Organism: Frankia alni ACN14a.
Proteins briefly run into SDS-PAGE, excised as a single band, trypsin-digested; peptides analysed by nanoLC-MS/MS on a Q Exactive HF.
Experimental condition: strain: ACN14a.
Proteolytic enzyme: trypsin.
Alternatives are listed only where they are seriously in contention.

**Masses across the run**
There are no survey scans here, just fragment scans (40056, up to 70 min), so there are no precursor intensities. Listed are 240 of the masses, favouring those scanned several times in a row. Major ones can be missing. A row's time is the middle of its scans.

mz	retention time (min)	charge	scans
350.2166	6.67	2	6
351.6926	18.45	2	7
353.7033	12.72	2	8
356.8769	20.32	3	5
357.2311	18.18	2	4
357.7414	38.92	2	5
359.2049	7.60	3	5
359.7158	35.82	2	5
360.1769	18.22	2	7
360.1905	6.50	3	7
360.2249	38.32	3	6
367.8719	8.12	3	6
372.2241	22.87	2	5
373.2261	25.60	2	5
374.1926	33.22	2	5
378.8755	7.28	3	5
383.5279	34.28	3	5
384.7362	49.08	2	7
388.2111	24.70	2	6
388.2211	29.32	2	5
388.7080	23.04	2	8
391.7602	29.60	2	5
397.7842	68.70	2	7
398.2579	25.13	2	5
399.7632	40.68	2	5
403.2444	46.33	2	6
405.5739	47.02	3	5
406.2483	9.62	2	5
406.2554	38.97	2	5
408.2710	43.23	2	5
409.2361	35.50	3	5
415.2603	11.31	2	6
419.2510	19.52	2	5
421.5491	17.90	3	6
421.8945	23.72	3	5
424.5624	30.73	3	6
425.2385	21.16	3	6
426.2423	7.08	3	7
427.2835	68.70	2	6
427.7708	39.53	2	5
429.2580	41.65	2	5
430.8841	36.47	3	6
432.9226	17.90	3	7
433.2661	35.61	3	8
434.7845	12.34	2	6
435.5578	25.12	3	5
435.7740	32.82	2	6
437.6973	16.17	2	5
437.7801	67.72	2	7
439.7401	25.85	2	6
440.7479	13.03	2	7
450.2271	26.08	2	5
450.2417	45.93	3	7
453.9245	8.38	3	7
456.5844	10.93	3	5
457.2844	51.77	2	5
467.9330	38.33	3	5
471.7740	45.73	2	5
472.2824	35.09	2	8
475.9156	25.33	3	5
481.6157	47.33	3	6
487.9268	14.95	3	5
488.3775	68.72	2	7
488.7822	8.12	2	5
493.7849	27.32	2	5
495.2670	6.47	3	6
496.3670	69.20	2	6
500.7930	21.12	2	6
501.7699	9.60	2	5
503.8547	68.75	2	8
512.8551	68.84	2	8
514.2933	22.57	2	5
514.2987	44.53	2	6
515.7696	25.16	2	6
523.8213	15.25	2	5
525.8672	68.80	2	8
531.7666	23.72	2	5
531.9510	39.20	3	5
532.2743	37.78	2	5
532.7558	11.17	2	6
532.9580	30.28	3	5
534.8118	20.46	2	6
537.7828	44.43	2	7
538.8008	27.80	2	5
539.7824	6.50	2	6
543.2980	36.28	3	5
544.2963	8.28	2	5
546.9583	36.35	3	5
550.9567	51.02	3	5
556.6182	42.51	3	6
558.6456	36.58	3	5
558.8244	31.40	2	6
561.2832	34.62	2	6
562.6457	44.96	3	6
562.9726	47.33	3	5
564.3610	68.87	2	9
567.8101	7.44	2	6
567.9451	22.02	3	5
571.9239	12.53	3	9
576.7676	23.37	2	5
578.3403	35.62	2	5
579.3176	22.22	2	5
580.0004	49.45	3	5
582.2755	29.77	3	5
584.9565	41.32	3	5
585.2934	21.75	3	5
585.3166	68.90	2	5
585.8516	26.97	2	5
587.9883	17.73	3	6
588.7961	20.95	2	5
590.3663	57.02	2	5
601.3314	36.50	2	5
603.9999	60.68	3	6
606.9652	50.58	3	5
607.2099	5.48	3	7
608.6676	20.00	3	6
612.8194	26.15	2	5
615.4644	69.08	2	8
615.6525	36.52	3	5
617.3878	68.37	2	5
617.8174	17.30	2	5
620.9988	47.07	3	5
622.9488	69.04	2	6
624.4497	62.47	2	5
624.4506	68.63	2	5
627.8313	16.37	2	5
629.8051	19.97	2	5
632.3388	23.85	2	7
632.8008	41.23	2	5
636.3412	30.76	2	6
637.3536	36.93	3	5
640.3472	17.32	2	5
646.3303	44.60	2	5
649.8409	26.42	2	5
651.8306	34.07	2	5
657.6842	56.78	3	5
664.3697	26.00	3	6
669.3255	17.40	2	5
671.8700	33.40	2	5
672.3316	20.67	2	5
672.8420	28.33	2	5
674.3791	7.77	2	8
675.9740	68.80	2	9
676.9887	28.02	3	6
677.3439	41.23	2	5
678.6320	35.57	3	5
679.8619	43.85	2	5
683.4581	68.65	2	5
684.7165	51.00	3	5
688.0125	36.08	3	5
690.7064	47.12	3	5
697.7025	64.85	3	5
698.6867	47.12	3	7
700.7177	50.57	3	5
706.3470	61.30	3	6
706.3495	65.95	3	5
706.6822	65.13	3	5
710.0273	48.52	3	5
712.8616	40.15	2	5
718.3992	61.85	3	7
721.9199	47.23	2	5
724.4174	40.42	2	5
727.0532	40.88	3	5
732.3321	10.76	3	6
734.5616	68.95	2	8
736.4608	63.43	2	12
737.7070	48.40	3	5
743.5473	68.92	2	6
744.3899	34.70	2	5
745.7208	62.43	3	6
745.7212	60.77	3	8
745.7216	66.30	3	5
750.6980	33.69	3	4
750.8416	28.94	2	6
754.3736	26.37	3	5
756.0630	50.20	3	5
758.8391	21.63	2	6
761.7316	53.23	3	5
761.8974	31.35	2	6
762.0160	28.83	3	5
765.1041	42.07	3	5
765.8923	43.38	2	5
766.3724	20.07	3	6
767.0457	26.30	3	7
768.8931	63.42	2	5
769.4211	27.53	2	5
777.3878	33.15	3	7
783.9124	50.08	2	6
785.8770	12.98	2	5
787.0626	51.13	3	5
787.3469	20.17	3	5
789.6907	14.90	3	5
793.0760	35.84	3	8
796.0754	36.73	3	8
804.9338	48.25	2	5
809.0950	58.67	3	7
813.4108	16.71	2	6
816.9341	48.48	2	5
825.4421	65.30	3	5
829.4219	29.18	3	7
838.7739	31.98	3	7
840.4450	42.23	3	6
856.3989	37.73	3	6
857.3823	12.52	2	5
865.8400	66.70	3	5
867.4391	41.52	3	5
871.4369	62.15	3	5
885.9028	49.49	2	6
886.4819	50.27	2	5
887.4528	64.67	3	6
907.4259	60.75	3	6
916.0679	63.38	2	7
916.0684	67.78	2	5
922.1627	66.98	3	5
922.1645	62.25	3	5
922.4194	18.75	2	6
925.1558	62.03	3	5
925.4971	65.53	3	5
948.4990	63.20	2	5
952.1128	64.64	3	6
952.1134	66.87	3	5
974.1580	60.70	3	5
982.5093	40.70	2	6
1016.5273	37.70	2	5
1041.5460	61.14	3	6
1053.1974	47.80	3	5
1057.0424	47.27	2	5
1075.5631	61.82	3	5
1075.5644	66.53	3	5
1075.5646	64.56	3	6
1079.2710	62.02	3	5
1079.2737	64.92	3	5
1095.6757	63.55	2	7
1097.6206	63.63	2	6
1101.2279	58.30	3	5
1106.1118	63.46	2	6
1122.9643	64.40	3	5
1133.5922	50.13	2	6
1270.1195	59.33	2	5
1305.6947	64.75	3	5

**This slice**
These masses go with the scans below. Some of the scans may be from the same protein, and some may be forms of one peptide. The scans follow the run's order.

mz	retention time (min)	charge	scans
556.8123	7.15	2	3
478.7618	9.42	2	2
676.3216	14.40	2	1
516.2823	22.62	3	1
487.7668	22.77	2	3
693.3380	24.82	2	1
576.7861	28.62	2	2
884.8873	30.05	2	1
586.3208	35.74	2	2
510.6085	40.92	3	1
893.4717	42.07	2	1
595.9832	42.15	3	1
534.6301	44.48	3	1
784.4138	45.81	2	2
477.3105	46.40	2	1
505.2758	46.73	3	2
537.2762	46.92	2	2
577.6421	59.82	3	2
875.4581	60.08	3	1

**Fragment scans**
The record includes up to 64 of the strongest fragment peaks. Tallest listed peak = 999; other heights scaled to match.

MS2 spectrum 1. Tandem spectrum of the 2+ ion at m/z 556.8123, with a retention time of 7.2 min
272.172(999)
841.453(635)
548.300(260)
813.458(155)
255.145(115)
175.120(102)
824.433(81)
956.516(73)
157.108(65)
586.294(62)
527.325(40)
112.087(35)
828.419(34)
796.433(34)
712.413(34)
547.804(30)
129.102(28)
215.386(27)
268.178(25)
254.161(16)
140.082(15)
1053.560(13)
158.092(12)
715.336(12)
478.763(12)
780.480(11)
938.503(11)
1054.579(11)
Shortlist:
- RKLEAGGEPR | confident, 99%
Explained peaks: 175.12 y1, 272.17 y2, 586.29 y6, 715.34 y7, 828.42 y8, 956.52 y9, 478.76 y9++, 527.33 b4, 712.41 b7, 841.45 b8, 938.50 b9, 157.11 y1-H2O, 158.09 y1-NH3, 254.16 y2-H2O, 255.15 y2-NH3, 268.18 b2-NH3, 824.43 b8-NH3, 813.46 a8, 547.80 precursor-H2O++, 548.30 precursor-NH3++, 112.09 Imm-R-NH3

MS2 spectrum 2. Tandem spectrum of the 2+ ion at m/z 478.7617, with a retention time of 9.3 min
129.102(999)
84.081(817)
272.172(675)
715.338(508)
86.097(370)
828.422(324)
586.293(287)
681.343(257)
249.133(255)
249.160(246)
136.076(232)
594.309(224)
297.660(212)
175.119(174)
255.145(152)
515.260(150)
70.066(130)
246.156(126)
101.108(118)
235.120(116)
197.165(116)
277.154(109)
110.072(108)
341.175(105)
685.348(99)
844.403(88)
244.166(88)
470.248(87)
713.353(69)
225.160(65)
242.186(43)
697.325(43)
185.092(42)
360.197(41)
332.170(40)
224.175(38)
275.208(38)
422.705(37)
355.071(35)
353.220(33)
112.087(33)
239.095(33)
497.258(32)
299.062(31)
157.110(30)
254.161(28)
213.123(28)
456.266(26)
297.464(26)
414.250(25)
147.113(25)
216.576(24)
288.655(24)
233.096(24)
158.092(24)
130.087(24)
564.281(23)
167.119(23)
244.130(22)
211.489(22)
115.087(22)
Relative to scan 1, the neutral mass is about 156.10 Da lighter. Recurring here: scan 1's y1, y2, y6, y7 and y8. Shifted by that mass: scan 1's b8 to 685.35 (b7 here).
Shortlist:
- KLEAGGEPR | confident, 99%
Explained peaks: 175.12 y1, 272.17 y2, 515.26 y5, 586.29 y6, 715.34 y7, 828.42 y8, 242.19 b2, 685.35 b7, 157.11 y1-H2O, 158.09 y1-NH3, 254.16 y2-H2O, 255.15 y2-NH3, 697.33 y7-H2O, 224.18 b2-H2O, 225.16 b2-NH3, 353.22 b3-H2O, 213.12 b4-NH3++, 101.11 a1, 470.25 precursor-NH3++, 70.07 Imm-P, 84.08 Imm-K-NH3, 86.10 Imm-L/I, 112.09 Imm-R-NH3
Likely co-fragmented peptide: IYSPHGQR/2 at m/z 479.25, with 277.15 b2, 360.20 y3, 497.26 y4, 594.31 y5, 681.34 y6, 844.40 y7

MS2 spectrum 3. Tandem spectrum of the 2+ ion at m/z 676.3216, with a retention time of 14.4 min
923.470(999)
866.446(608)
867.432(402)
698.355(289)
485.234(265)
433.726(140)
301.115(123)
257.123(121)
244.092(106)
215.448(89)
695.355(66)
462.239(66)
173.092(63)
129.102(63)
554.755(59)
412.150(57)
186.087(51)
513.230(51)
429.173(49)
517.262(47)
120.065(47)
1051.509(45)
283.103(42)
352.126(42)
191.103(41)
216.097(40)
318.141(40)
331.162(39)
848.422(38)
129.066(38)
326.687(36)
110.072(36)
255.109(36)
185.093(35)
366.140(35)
Shortlist:
- GDAGQGPAGRPGPSAG | fairly confident, 90%
Explained peaks: 331.16 y4, 485.23 y6, 698.36 y8, 866.45 y10, 433.73 y10++, 923.47 y11, 462.24 y11++, 1051.51 y12, 244.09 b3, 301.12 b4, 429.17 b5, 129.07 y2-H2O, 848.42 y10-H2O, 517.26 y12-H2O++, 283.10 b4-H2O, 412.15 b5-NH3, 216.10 a3, 185.09 int PS, 186.09 int GQ, 257.12 int AGQ

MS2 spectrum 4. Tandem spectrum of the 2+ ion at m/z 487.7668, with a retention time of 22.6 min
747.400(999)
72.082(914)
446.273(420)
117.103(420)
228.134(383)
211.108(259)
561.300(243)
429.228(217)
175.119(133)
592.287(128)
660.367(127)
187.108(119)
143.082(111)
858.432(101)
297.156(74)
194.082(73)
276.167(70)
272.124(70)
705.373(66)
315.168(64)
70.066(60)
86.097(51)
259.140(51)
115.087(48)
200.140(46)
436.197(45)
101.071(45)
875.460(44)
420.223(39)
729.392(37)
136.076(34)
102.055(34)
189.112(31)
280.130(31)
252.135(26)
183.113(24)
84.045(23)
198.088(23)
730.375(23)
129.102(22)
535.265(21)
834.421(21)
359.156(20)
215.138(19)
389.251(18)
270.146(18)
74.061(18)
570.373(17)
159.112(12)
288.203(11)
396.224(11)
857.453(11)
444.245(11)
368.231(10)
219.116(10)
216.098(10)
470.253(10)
Shortlist:
- VQSVDGITR | confident, 99%
Explained peaks: 175.12 y1, 276.17 y2, 389.25 y3, 446.27 y4, 561.30 y5, 660.37 y6, 747.40 y7, 875.46 y8, 228.13 b2, 315.17 b3, 259.14 y2-NH3, 729.39 y7-H2O, 730.38 y7-NH3, 857.45 y8-H2O, 858.43 y8-NH3, 429.23 y8-H2O++, 211.11 b2-NH3, 297.16 b3-H2O, 396.22 b4-H2O, 200.14 a2, 159.11 int SV-CO, 187.11 int SV, 198.09 int QS-H2O, 215.14 int IT, 216.10 int QS, 272.12 int VDG, 359.16 int SVDG, 72.08 Imm-V, 74.06 Imm-T, 84.05 Imm-Q-NH3, 86.10 Imm-L/I, 101.07 Imm-Q

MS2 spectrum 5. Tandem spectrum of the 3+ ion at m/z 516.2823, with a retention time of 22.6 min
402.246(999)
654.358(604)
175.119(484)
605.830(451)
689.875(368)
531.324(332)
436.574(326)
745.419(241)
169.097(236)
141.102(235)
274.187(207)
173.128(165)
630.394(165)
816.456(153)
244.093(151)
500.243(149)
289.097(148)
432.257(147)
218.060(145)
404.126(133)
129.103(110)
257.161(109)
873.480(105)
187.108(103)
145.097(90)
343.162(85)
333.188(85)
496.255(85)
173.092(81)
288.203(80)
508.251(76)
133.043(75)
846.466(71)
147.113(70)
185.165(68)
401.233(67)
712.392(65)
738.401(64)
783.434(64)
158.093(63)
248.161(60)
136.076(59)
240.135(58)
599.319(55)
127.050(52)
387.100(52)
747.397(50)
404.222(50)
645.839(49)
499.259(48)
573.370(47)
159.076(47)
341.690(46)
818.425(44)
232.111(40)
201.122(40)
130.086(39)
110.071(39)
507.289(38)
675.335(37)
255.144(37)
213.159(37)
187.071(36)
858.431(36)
Shortlist:
- APAPPVRPESSSVPR | fairly confident, 90%
Explained peaks: 175.12 y1, 858.43 y8, 605.83 y11++, 654.36 y12++, 436.57 y12+++, 689.88 y13++, 738.40 y14++, 169.10 b2, 240.14 b3, 158.09 y1-NH3, 255.14 y2-NH3, 499.26 y9-NH3++, 645.84 y12-NH3++, 141.10 a2
Likely co-fragmented peptide: C(+57.02)GADVVVASR/2 at m/z 517.26, with 218.06 b2, 289.10 b3, 333.19 y3, 404.13 b4, 432.26 y4, 531.32 y5, 630.39 y6, 745.42 y7, 816.46 y8, 873.48 y9

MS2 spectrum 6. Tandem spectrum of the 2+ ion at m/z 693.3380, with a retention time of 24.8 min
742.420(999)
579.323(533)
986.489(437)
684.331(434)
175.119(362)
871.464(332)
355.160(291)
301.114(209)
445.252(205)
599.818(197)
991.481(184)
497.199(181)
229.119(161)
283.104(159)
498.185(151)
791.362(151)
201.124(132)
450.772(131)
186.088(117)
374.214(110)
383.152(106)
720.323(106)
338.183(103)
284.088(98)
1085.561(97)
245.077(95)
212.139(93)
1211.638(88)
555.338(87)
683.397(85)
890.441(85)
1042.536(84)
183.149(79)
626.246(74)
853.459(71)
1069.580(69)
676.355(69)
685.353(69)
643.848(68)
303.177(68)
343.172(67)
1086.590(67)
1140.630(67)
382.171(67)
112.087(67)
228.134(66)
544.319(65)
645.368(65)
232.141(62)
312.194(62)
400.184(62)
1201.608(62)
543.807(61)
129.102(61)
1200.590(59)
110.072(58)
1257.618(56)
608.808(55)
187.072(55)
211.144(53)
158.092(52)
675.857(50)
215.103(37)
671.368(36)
Shortlist:
- QGDVDEPTVAAAGR | confident, 99%
Explained peaks: 175.12 y1, 232.14 y2, 303.18 y3, 374.21 y4, 445.25 y5, 544.32 y6, 645.37 y7, 742.42 y8, 871.46 y9, 986.49 y10, 1085.56 y11, 1200.59 y12, 1257.62 y13, 186.09 b2, 301.11 b3, 400.18 b4, 853.46 y9-H2O, 283.10 b3-H2O, 284.09 b3-NH3, 382.17 b4-H2O, 383.15 b4-NH3, 497.20 b5-H2O, 498.19 b5-NH3, 626.25 b6-H2O, 158.09 a2, 684.33 precursor-H2O++, 201.12 int TV, 215.10 int DV, 245.08 int DE, 112.09 Imm-R-NH3

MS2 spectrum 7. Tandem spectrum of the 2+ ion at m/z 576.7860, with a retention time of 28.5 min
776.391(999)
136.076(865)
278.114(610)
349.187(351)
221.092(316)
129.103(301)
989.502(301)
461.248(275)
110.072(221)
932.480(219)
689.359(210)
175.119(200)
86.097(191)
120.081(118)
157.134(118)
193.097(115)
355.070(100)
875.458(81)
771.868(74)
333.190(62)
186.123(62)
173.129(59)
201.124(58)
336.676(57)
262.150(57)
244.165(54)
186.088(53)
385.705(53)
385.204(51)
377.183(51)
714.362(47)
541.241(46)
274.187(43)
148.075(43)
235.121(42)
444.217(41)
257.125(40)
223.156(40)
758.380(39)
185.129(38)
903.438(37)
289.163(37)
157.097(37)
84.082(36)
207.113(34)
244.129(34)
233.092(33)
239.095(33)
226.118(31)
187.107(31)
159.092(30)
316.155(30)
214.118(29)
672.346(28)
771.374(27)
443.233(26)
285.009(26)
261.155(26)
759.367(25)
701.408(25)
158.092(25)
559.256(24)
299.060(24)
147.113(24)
Shortlist:
- YGGVSLDQASR | confident, 99%
Explained peaks: 175.12 y1, 262.15 y2, 333.19 y3, 461.25 y4, 689.36 y6, 776.39 y7, 875.46 y8, 932.48 y9, 989.50 y10, 221.09 b2, 278.11 b3, 377.18 b4, 158.09 y1-NH3, 443.23 y4-H2O, 444.22 y4-NH3, 758.38 y7-H2O, 759.37 y7-NH3, 193.10 a2, 349.19 a4, 129.10 int GV-CO, 157.10 int GV, 173.13 int SL-CO, 187.11 int VS, 201.12 int SL, 214.12 int GGV, 226.12 int GVS-H2O, 244.13 int GVS, 86.10 Imm-L/I, 136.08 Imm-Y

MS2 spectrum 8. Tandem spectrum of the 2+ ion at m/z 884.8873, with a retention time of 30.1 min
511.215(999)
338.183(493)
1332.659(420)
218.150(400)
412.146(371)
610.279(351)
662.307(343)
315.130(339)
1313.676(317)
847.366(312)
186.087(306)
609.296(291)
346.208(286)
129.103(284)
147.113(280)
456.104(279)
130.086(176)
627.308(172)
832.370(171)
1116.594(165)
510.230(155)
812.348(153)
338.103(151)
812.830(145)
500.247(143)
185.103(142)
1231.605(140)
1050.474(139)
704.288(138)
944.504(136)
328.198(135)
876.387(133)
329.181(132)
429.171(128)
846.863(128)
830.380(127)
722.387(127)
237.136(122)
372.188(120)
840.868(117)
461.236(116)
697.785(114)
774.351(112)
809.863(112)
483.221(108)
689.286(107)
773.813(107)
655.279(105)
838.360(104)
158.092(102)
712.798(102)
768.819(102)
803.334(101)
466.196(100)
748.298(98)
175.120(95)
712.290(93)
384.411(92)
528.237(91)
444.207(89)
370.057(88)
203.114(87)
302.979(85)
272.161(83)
Shortlist: unassigned

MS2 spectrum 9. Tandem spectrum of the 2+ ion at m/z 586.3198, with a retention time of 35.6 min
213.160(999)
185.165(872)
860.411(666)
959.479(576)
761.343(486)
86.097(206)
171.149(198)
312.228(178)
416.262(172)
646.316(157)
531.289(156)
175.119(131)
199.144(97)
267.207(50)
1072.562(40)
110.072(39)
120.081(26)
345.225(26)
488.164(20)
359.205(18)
Shortlist:
- VLVVDDDAAVR | confident, 99%
Explained peaks: 175.12 y1, 345.23 y3, 416.26 y4, 531.29 y5, 646.32 y6, 761.34 y7, 860.41 y8, 959.48 y9, 1072.56 y10, 213.16 b2, 312.23 b3, 185.17 a2, 171.15 int VV-CO, 199.14 int VV, 86.10 Imm-L/I

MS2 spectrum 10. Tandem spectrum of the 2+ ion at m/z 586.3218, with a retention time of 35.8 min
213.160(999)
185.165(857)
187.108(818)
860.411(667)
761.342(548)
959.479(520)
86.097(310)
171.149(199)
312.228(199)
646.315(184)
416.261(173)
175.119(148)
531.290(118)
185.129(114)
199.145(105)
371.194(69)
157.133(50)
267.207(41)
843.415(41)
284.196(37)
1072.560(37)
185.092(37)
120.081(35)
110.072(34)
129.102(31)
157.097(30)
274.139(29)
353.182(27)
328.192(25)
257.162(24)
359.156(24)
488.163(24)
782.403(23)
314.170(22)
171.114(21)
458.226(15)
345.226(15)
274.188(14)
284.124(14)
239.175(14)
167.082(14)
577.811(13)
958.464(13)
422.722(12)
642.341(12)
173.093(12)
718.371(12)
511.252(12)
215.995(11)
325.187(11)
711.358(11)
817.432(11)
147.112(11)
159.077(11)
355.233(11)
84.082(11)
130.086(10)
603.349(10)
The same precursor as scan 9 and at about the same time. Shared peaks include scan 9's y3, y4, y5, y6, y7, y8, y9 and y10.
Shortlist:
- VLVVDDDAAVR | confident, 99%
Explained peaks: 175.12 y1, 274.19 y2, 345.23 y3, 416.26 y4, 531.29 y5, 646.32 y6, 761.34 y7, 860.41 y8, 959.48 y9, 1072.56 y10, 213.16 b2, 312.23 b3, 257.16 y2-NH3, 185.17 a2, 577.81 precursor-NH3++, 171.11 int AV, 171.15 int VV-CO, 199.15 int VV, 314.17 int VVD, 86.10 Imm-L/I
Likely co-fragmented peptide: LAVATADASPSPA/2 at m/z 585.80, with 185.13 b2, 187.11 y2, 274.14 y3, 284.20 b3, 355.23 b4, 371.19 y4, 458.23 y5, 642.34 b7

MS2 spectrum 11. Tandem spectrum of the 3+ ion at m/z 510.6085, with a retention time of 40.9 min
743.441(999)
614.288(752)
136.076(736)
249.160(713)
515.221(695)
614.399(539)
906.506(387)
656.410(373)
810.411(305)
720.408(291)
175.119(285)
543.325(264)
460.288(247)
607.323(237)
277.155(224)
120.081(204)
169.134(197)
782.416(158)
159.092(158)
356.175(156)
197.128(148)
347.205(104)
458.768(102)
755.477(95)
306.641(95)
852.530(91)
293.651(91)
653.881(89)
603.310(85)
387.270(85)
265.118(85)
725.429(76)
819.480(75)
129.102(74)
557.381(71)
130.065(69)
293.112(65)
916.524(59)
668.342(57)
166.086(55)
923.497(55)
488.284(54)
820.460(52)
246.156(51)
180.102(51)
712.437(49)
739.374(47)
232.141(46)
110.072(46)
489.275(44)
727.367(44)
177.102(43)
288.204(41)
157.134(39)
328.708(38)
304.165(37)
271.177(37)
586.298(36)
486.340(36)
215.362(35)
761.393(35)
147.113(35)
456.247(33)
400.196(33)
Shortlist:
- ARGDDVPVLM(+15.99)LTAR | confident, 99%
Explained peaks: 175.12 y1, 246.16 y2, 347.21 y3, 460.29 y4, 607.32 y5, 304.17 y5++, 720.41 y6, 819.48 y7, 916.52 y8, 458.77 y8++, 400.20 b4, 515.22 b5, 614.29 b6, 356.18 b7++, 810.41 b8, 923.50 b9, 543.33 y5-CH4SO, 656.41 y6-CH4SO, 755.48 y7-CH4SO, 852.53 y8-CH4SO, 586.30 a6, 782.42 a8, 489.28 precursor-CH4SO+++

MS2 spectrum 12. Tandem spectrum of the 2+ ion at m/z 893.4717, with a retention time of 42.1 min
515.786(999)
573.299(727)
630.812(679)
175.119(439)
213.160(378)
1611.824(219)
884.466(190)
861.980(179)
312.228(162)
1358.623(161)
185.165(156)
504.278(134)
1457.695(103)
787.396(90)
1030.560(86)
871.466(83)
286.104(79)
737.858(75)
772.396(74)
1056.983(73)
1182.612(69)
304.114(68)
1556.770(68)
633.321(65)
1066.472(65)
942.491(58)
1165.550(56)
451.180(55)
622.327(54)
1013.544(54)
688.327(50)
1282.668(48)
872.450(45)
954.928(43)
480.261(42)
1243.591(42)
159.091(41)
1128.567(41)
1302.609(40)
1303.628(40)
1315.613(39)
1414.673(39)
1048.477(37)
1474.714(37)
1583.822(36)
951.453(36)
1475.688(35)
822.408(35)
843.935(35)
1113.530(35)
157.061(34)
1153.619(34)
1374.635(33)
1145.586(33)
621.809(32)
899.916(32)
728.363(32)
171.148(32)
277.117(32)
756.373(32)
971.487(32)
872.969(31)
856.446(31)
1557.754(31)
Against scan 10, the neutral mass is about 614.30 Da heavier. The peaks in common include scan 10's b2, b3 and y1. Moved by the same mass: that scan's y4 to 1030.56 (y9 here), y5 to 1145.59 (y10 here), y8 to 1474.71 (y13 here).
Shortlist:
- VLVVDDDAAVRESLER | confident, 99%
Explained peaks: 175.12 y1, 504.28 y4, 633.32 y5, 1030.56 y9, 515.79 y9++, 1145.59 y10, 573.30 y10++, 630.81 y11++, 688.33 y12++, 1474.71 y13, 737.86 y13++, 787.40 y14++, 843.94 y15++, 213.16 b2, 312.23 b3, 756.37 b7, 1153.62 b11, 1282.67 b12, 1611.82 b15, 772.40 y6-NH3, 871.47 y7-NH3, 1013.54 y9-NH3, 1128.57 y10-NH3, 1243.59 y11-NH3, 621.81 y11-H2O++, 1358.62 y12-NH3, 1457.70 y13-NH3, 185.17 a2, 1583.82 a15, 884.47 precursor-H2O++
Likely co-fragmented peptide: SSEFLWQEGHTAHVDEAEAAAYAR/3 at m/z 892.41, with 304.11 b3, 451.18 b4, 622.33 y6, 822.41 y8, 951.45 y9, 1165.55 y11, 1302.61 y12

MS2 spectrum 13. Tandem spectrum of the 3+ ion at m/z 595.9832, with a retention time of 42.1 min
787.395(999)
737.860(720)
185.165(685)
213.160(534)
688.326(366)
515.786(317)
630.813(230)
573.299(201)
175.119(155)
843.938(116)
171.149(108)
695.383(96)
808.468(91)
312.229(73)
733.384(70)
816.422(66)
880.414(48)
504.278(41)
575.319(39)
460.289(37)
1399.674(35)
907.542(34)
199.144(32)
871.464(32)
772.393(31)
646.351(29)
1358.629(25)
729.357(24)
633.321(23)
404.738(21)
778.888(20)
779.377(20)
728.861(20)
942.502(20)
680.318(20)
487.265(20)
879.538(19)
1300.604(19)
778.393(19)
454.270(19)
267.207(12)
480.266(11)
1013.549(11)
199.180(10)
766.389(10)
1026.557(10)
The same neutral mass as scan 12, in a different charge state and at about the same time. Shared peaks include that scan's y5, y9++, y10++, y11++, y12++, y13++, y14++ and y15++.
Shortlist:
- VLVVDDDAAVRESLER | confident, 99%
Explained peaks: 175.12 y1, 504.28 y4, 633.32 y5, 480.27 y8++, 515.79 y9++, 573.30 y10++, 630.81 y11++, 688.33 y12++, 737.86 y13++, 787.40 y14++, 843.94 y15++, 213.16 b2, 312.23 b3, 772.39 y6-NH3, 871.46 y7-NH3, 942.50 y8-NH3, 1358.63 y12-NH3, 728.86 y13-H2O++, 778.39 y14-H2O++, 778.89 y14-NH3++, 733.38 b14-NH3++, 185.17 a2, 171.15 int VV-CO, 199.14 int VV, 729.36 y13-H2O++ M+1
Likely co-fragmented peptide: VLRPGGDLVM(+15.99)SADALTR/3 at m/z 596.32, with 460.29 y4, 575.32 y5, 646.35 y6, 695.38 b7, 808.47 b8, 880.41 y8, 907.54 b9

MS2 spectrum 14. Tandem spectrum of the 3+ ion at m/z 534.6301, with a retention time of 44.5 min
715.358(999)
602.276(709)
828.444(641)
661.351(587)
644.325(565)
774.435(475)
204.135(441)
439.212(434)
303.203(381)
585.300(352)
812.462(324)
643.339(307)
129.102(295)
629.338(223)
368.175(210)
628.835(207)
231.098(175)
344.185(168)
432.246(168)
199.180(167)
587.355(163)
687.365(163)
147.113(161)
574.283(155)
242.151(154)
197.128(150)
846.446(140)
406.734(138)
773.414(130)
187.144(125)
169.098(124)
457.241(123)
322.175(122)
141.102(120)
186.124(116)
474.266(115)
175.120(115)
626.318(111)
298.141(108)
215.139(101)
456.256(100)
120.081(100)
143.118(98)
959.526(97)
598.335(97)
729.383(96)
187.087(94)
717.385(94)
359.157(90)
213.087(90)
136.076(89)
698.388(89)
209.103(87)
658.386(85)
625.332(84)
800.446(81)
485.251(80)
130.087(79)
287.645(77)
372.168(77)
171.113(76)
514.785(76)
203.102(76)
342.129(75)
Shortlist:
- MVHAYILIQTEVGK | confident, 99%
Explained peaks: 147.11 y1, 204.14 y2, 303.20 y3, 432.25 y4, 661.35 y6, 774.44 y7, 368.18 b3, 439.21 b4, 602.28 b5, 715.36 b6, 828.44 b7, 129.10 y1-H2O, 130.09 y1-NH3, 186.12 y2-H2O, 643.34 y6-H2O, 644.33 y6-NH3, 322.18 y6-H2O++, 574.28 a5, 687.37 a6, 800.45 a7, 203.10 int TE-CO, 209.10 int HA, 213.09 int TE-H2O, 231.10 int TE, 242.15 int IQ, 359.16 int QTE, 372.17 int HAY, 485.25 int HAYI, 136.08 Imm-Y

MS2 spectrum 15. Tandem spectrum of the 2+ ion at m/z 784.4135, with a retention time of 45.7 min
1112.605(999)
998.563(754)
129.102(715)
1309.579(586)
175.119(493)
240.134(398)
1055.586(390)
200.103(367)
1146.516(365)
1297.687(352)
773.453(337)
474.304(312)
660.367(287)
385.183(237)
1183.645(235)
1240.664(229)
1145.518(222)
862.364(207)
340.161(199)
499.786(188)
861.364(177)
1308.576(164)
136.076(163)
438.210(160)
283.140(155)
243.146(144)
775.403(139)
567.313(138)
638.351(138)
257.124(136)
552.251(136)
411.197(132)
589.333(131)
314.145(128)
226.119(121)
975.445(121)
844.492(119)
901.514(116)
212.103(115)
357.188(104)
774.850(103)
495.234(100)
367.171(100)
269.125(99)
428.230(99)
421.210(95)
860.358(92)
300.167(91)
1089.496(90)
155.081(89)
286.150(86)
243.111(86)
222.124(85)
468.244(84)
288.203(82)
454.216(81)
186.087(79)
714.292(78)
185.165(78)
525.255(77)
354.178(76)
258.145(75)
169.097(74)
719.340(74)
Shortlist:
- AAGAGGAGGPGALADSVLR | confident, 99%
Explained peaks: 175.12 y1, 288.20 y2, 474.30 y4, 589.33 y5, 660.37 y6, 773.45 y7, 844.49 y8, 901.51 y9, 998.56 y10, 499.79 y10++, 1055.59 y11, 1112.61 y12, 1183.65 y13, 1240.66 y14, 1297.69 y15, 200.10 b3, 385.18 b6, 367.17 b6-H2O, 438.21 b7-H2O, 495.23 b8-H2O, 552.25 b9-H2O, 357.19 a6, 775.40 precursor-H2O++, 155.08 int GP, 186.09 int GAG, 212.10 int GGP, 226.12 int PGA, 243.11 int GAGG, 257.12 int AGAG, 269.13 int GGPG, 283.14 int AGGP

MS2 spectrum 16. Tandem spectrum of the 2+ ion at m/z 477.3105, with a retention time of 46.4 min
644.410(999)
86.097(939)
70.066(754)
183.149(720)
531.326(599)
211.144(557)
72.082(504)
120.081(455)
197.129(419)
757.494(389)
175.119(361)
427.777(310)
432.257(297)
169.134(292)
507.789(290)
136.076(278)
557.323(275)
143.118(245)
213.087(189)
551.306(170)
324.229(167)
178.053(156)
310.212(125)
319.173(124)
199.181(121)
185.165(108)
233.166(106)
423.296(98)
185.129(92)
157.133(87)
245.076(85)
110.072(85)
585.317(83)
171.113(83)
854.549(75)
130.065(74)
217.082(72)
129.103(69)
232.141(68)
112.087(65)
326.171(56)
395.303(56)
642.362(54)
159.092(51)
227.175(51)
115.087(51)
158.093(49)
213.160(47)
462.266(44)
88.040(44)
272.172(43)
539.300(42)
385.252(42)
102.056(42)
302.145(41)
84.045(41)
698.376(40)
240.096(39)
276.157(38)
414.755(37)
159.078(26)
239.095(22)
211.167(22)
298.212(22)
Shortlist:
- VPIIVLSGR | confident, 99%
Explained peaks: 175.12 y1, 232.14 y2, 319.17 y3, 432.26 y4, 531.33 y5, 644.41 y6, 757.49 y7, 854.55 y8, 427.78 y8++, 197.13 b2, 310.21 b3, 423.30 b4, 158.09 y1-NH3, 302.15 y3-NH3, 169.13 a2, 395.30 a4, 183.15 int PI-CO, 185.17 int IV-CO, 199.18 int II-CO, 211.14 int PI, 213.16 int IV, 227.18 int II, 324.23 int PII, 70.07 Imm-P, 72.08 Imm-V, 86.10 Imm-L/I, 112.09 Imm-R-NH3

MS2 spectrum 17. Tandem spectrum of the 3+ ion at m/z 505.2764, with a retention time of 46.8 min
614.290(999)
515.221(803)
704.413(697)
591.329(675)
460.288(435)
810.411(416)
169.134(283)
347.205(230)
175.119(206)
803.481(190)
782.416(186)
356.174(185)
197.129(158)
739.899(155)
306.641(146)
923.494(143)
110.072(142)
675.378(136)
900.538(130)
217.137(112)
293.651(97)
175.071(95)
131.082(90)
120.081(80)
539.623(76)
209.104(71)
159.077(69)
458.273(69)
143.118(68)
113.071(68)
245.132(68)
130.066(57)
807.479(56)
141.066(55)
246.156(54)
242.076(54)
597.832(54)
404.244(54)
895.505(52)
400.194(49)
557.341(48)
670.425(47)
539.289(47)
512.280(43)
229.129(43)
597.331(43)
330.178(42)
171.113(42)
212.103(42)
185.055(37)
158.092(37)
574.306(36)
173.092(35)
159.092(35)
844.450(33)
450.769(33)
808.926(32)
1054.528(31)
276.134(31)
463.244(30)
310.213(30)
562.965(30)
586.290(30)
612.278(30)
Compared with scan 11, the neutral mass is about 16.00 Da lighter. The peaks in common include scan 11's b6, b7++, b8, b9, y1, y2, y3 and y4. Moved by the same mass, divided by the ion's charge: that scan's y5 to 591.33, y6 to 704.41, y7 to 803.48, y8 to 900.54, y8++ to 450.77.
Shortlist:
- ARGDDVPVLMLTAR | confident, 99%
Explained peaks: 175.12 y1, 246.16 y2, 347.21 y3, 460.29 y4, 591.33 y5, 704.41 y6, 803.48 y7, 900.54 y8, 450.77 y8++, 400.19 b4, 515.22 b5, 614.29 b6, 356.17 b7++, 810.41 b8, 923.49 b9, 1054.53 b10, 158.09 y1-NH3, 229.13 y2-NH3, 330.18 y3-NH3, 574.31 y5-NH3, 586.29 a6, 782.42 a8, 895.51 a9, 169.13 int VP-CO, 173.09 int TA, 197.13 int VP, 217.14 int LM-CO, 245.13 int LM, 310.21 int PVL

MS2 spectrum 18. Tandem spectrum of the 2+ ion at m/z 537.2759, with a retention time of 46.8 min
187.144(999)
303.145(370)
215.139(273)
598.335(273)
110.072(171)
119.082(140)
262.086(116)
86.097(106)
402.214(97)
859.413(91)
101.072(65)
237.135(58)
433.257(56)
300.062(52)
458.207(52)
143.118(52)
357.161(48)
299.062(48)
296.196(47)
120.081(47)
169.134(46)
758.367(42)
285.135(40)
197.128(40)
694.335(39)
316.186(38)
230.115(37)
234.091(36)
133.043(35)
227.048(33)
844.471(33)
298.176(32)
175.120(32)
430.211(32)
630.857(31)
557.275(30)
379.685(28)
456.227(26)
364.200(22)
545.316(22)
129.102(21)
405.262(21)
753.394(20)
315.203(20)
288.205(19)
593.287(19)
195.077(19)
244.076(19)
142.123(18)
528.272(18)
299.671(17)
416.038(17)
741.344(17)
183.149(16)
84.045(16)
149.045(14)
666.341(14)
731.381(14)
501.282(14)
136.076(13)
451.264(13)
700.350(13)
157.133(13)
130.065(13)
Shortlist:
- TLTC(+57.02)PVVHF | confident, 99%
Explained peaks: 303.15 y2, 402.21 y3, 501.28 y4, 598.34 y5, 299.67 y5++, 758.37 y6, 379.69 y6++, 859.41 y7, 430.21 y7++, 215.14 b2, 316.19 b3, 285.14 y2-H2O, 197.13 b2-H2O, 298.18 b3-H2O, 458.21 b4-H2O, 753.39 b7-H2O, 187.14 a2, 528.27 precursor-H2O++, 234.09 int TC(+57.02)-CO, 237.14 int VH, 244.08 int TC(+57.02)-H2O, 262.09 int TC(+57.02), 296.20 int PVV, 357.16 int C(+57.02)PV, 433.26 int PVVH, 456.23 int C(+57.02)PVV, 86.10 Imm-L/I, 110.07 Imm-H, 120.08 Imm-F, 133.04 Imm-C(cam)

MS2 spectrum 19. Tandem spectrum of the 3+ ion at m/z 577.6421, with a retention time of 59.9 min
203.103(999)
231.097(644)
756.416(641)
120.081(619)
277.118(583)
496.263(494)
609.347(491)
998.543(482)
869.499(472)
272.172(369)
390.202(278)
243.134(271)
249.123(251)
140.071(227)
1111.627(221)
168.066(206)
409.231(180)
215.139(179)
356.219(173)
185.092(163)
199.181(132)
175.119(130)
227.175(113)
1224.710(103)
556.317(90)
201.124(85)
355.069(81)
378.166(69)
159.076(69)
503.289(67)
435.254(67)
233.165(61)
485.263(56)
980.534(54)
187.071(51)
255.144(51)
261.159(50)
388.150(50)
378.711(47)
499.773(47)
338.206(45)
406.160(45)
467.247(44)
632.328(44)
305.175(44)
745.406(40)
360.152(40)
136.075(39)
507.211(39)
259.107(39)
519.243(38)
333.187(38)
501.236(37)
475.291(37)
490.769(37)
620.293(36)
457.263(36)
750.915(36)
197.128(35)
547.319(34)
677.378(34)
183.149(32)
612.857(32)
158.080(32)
Shortlist:
- TEFELLELFLSHPR | confident, 99%
Explained peaks: 175.12 y1, 272.17 y2, 409.23 y3, 496.26 y4, 609.35 y5, 305.18 y5++, 756.42 y6, 378.71 y6++, 869.50 y7, 435.25 y7++, 998.54 y8, 499.77 y8++, 1111.63 y9, 556.32 y9++, 1224.71 y10, 612.86 y10++, 677.38 y11++, 750.92 y12++, 231.10 b2, 378.17 b3, 507.21 b4, 620.29 b5, 255.14 y2-NH3, 980.53 y8-H2O, 490.77 y8-H2O++, 360.15 b3-H2O, 203.10 a2, 199.18 int LL-CO, 201.12 int LS, 215.14 int EL-CO, 227.18 int LL, 233.17 int LF-CO, 243.13 int EL, 249.12 int EF-CO, 259.11 int EF-H2O, 261.16 int LF, 277.12 int EF, 338.21 int ELL-H2O, 356.22 int ELL, 388.15 int EFE-H2O, 390.20 int FEL, 406.16 int EFE, 485.26 int ELLE, 503.29 int FELL, 519.24 int EFEL, 120.08 Imm-F

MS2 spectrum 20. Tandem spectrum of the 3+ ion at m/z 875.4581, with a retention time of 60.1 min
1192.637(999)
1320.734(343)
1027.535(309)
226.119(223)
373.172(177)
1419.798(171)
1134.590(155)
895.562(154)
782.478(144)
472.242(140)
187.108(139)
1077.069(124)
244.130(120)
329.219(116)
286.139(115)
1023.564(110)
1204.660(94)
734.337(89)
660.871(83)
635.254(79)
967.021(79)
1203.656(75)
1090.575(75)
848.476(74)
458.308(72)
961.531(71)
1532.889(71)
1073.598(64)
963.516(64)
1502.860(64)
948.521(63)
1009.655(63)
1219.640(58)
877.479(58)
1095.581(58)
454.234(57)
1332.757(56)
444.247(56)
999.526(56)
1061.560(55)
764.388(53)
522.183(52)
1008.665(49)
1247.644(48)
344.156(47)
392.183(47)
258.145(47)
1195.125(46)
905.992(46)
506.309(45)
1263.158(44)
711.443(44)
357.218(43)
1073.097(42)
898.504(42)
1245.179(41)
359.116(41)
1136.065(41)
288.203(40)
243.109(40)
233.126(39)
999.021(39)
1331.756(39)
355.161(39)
Shortlist:
- VSGLDVGADDYLVKPFALEELFAR | confident, 99%
Explained peaks: 506.31 y4, 764.39 y6, 877.48 y7, 948.52 y8, 1095.58 y9, 1192.64 y10, 1320.73 y11, 660.87 y11++, 1419.80 y12, 1532.89 y13, 848.48 y14++, 905.99 y15++, 963.52 y16++, 999.02 y17++, 1027.54 y18++, 1077.07 y19++, 1134.59 y20++, 1219.64 y22++, 1263.16 y23++, 187.11 b2, 244.13 b3, 357.22 b4, 472.24 b5, 226.12 b3-H2O, 454.23 b5-H2O, 329.22 a4, 444.25 a5, 258.15 int SGL, 286.14 int GLD, 373.17 int SGLD, 392.18 int DYL, 999.53 y17++ M+1

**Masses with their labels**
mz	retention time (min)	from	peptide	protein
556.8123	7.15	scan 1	RKLEAGGEPR	Transcriptional regulatory protein (Q0RPN0)
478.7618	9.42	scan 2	KLEAGGEPR	Transcriptional regulatory protein (Q0RPN0)
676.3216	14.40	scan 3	GDAGQGPAGRPGPSAG	Integral membrane protein (Q0RBY0)
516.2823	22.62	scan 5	APAPPVRPESSSVPR	Integral membrane protein (Q0RBY0)
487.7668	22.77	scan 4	VQSVDGITR	Transcription regulator AsnC/Lrp ligand binding domain-containing protein (Q0RDL9)
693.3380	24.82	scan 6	QGDVDEPTVAAAGR	Integral membrane protein (Q0RBY0)
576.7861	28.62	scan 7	YGGVSLDQASR	Transcriptional regulatory protein (Q0RPN0)
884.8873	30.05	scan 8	unknown	-
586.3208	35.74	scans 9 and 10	VLVVDDDAAVR	Transcriptional regulatory protein (Q0RPN0)
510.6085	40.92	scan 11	ARGDDVPVLM(+15.99)LTAR	Transcriptional regulatory protein (Q0RPN0)
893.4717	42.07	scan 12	VLVVDDDAAVRESLER	Transcriptional regulatory protein (Q0RPN0)
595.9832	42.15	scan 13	VLVVDDDAAVRESLER	Transcriptional regulatory protein (Q0RPN0)
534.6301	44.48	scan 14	MVHAYILIQTEVGK	Transcription regulator AsnC/Lrp ligand binding domain-containing protein (Q0RDL9)
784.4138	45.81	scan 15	AAGAGGAGGPGALADSVLR	Transcriptional regulatory protein (Q0RPN0)
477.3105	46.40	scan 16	VPIIVLSGR	kdpE
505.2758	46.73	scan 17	ARGDDVPVLMLTAR	Transcriptional regulatory protein (Q0RPN0)
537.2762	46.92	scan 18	TLTC(+57.02)PVVHF	Transcription regulator AsnC/Lrp ligand binding domain-containing protein (Q0RDL9)
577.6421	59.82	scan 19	TEFELLELFLSHPR	Transcriptional regulatory protein (Q0RPN0)
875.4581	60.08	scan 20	VSGLDVGADDYLVKPFALEELFAR	Transcriptional regulatory protein (Q0RPN0)

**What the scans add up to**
- Scans 1, 2, 7, 9, 10, 11, 12, 13, 15, 17, 19 and 20: 9 peptides of Transcriptional regulatory protein (FRAAL1850, Q0RPN0). These scans cover residues 10-25, 75-88, 95-118, 132-161, 175-188 and 221-230 of its 250 residues.
- Scans 3, 5 and 6: 3 peptides of Integral membrane protein (FRAAL6427, Q0RBY0). These scans cover residues 96-109, 779-793 and 819-834 of its 834 residues.
- Scans 4, 14 and 18: 3 peptides of Transcription regulator AsnC/Lrp ligand binding domain-containing protein (FRAAL5817, Q0RDL9). These scans cover residues 1-14 and 60-77 of its 77 residues.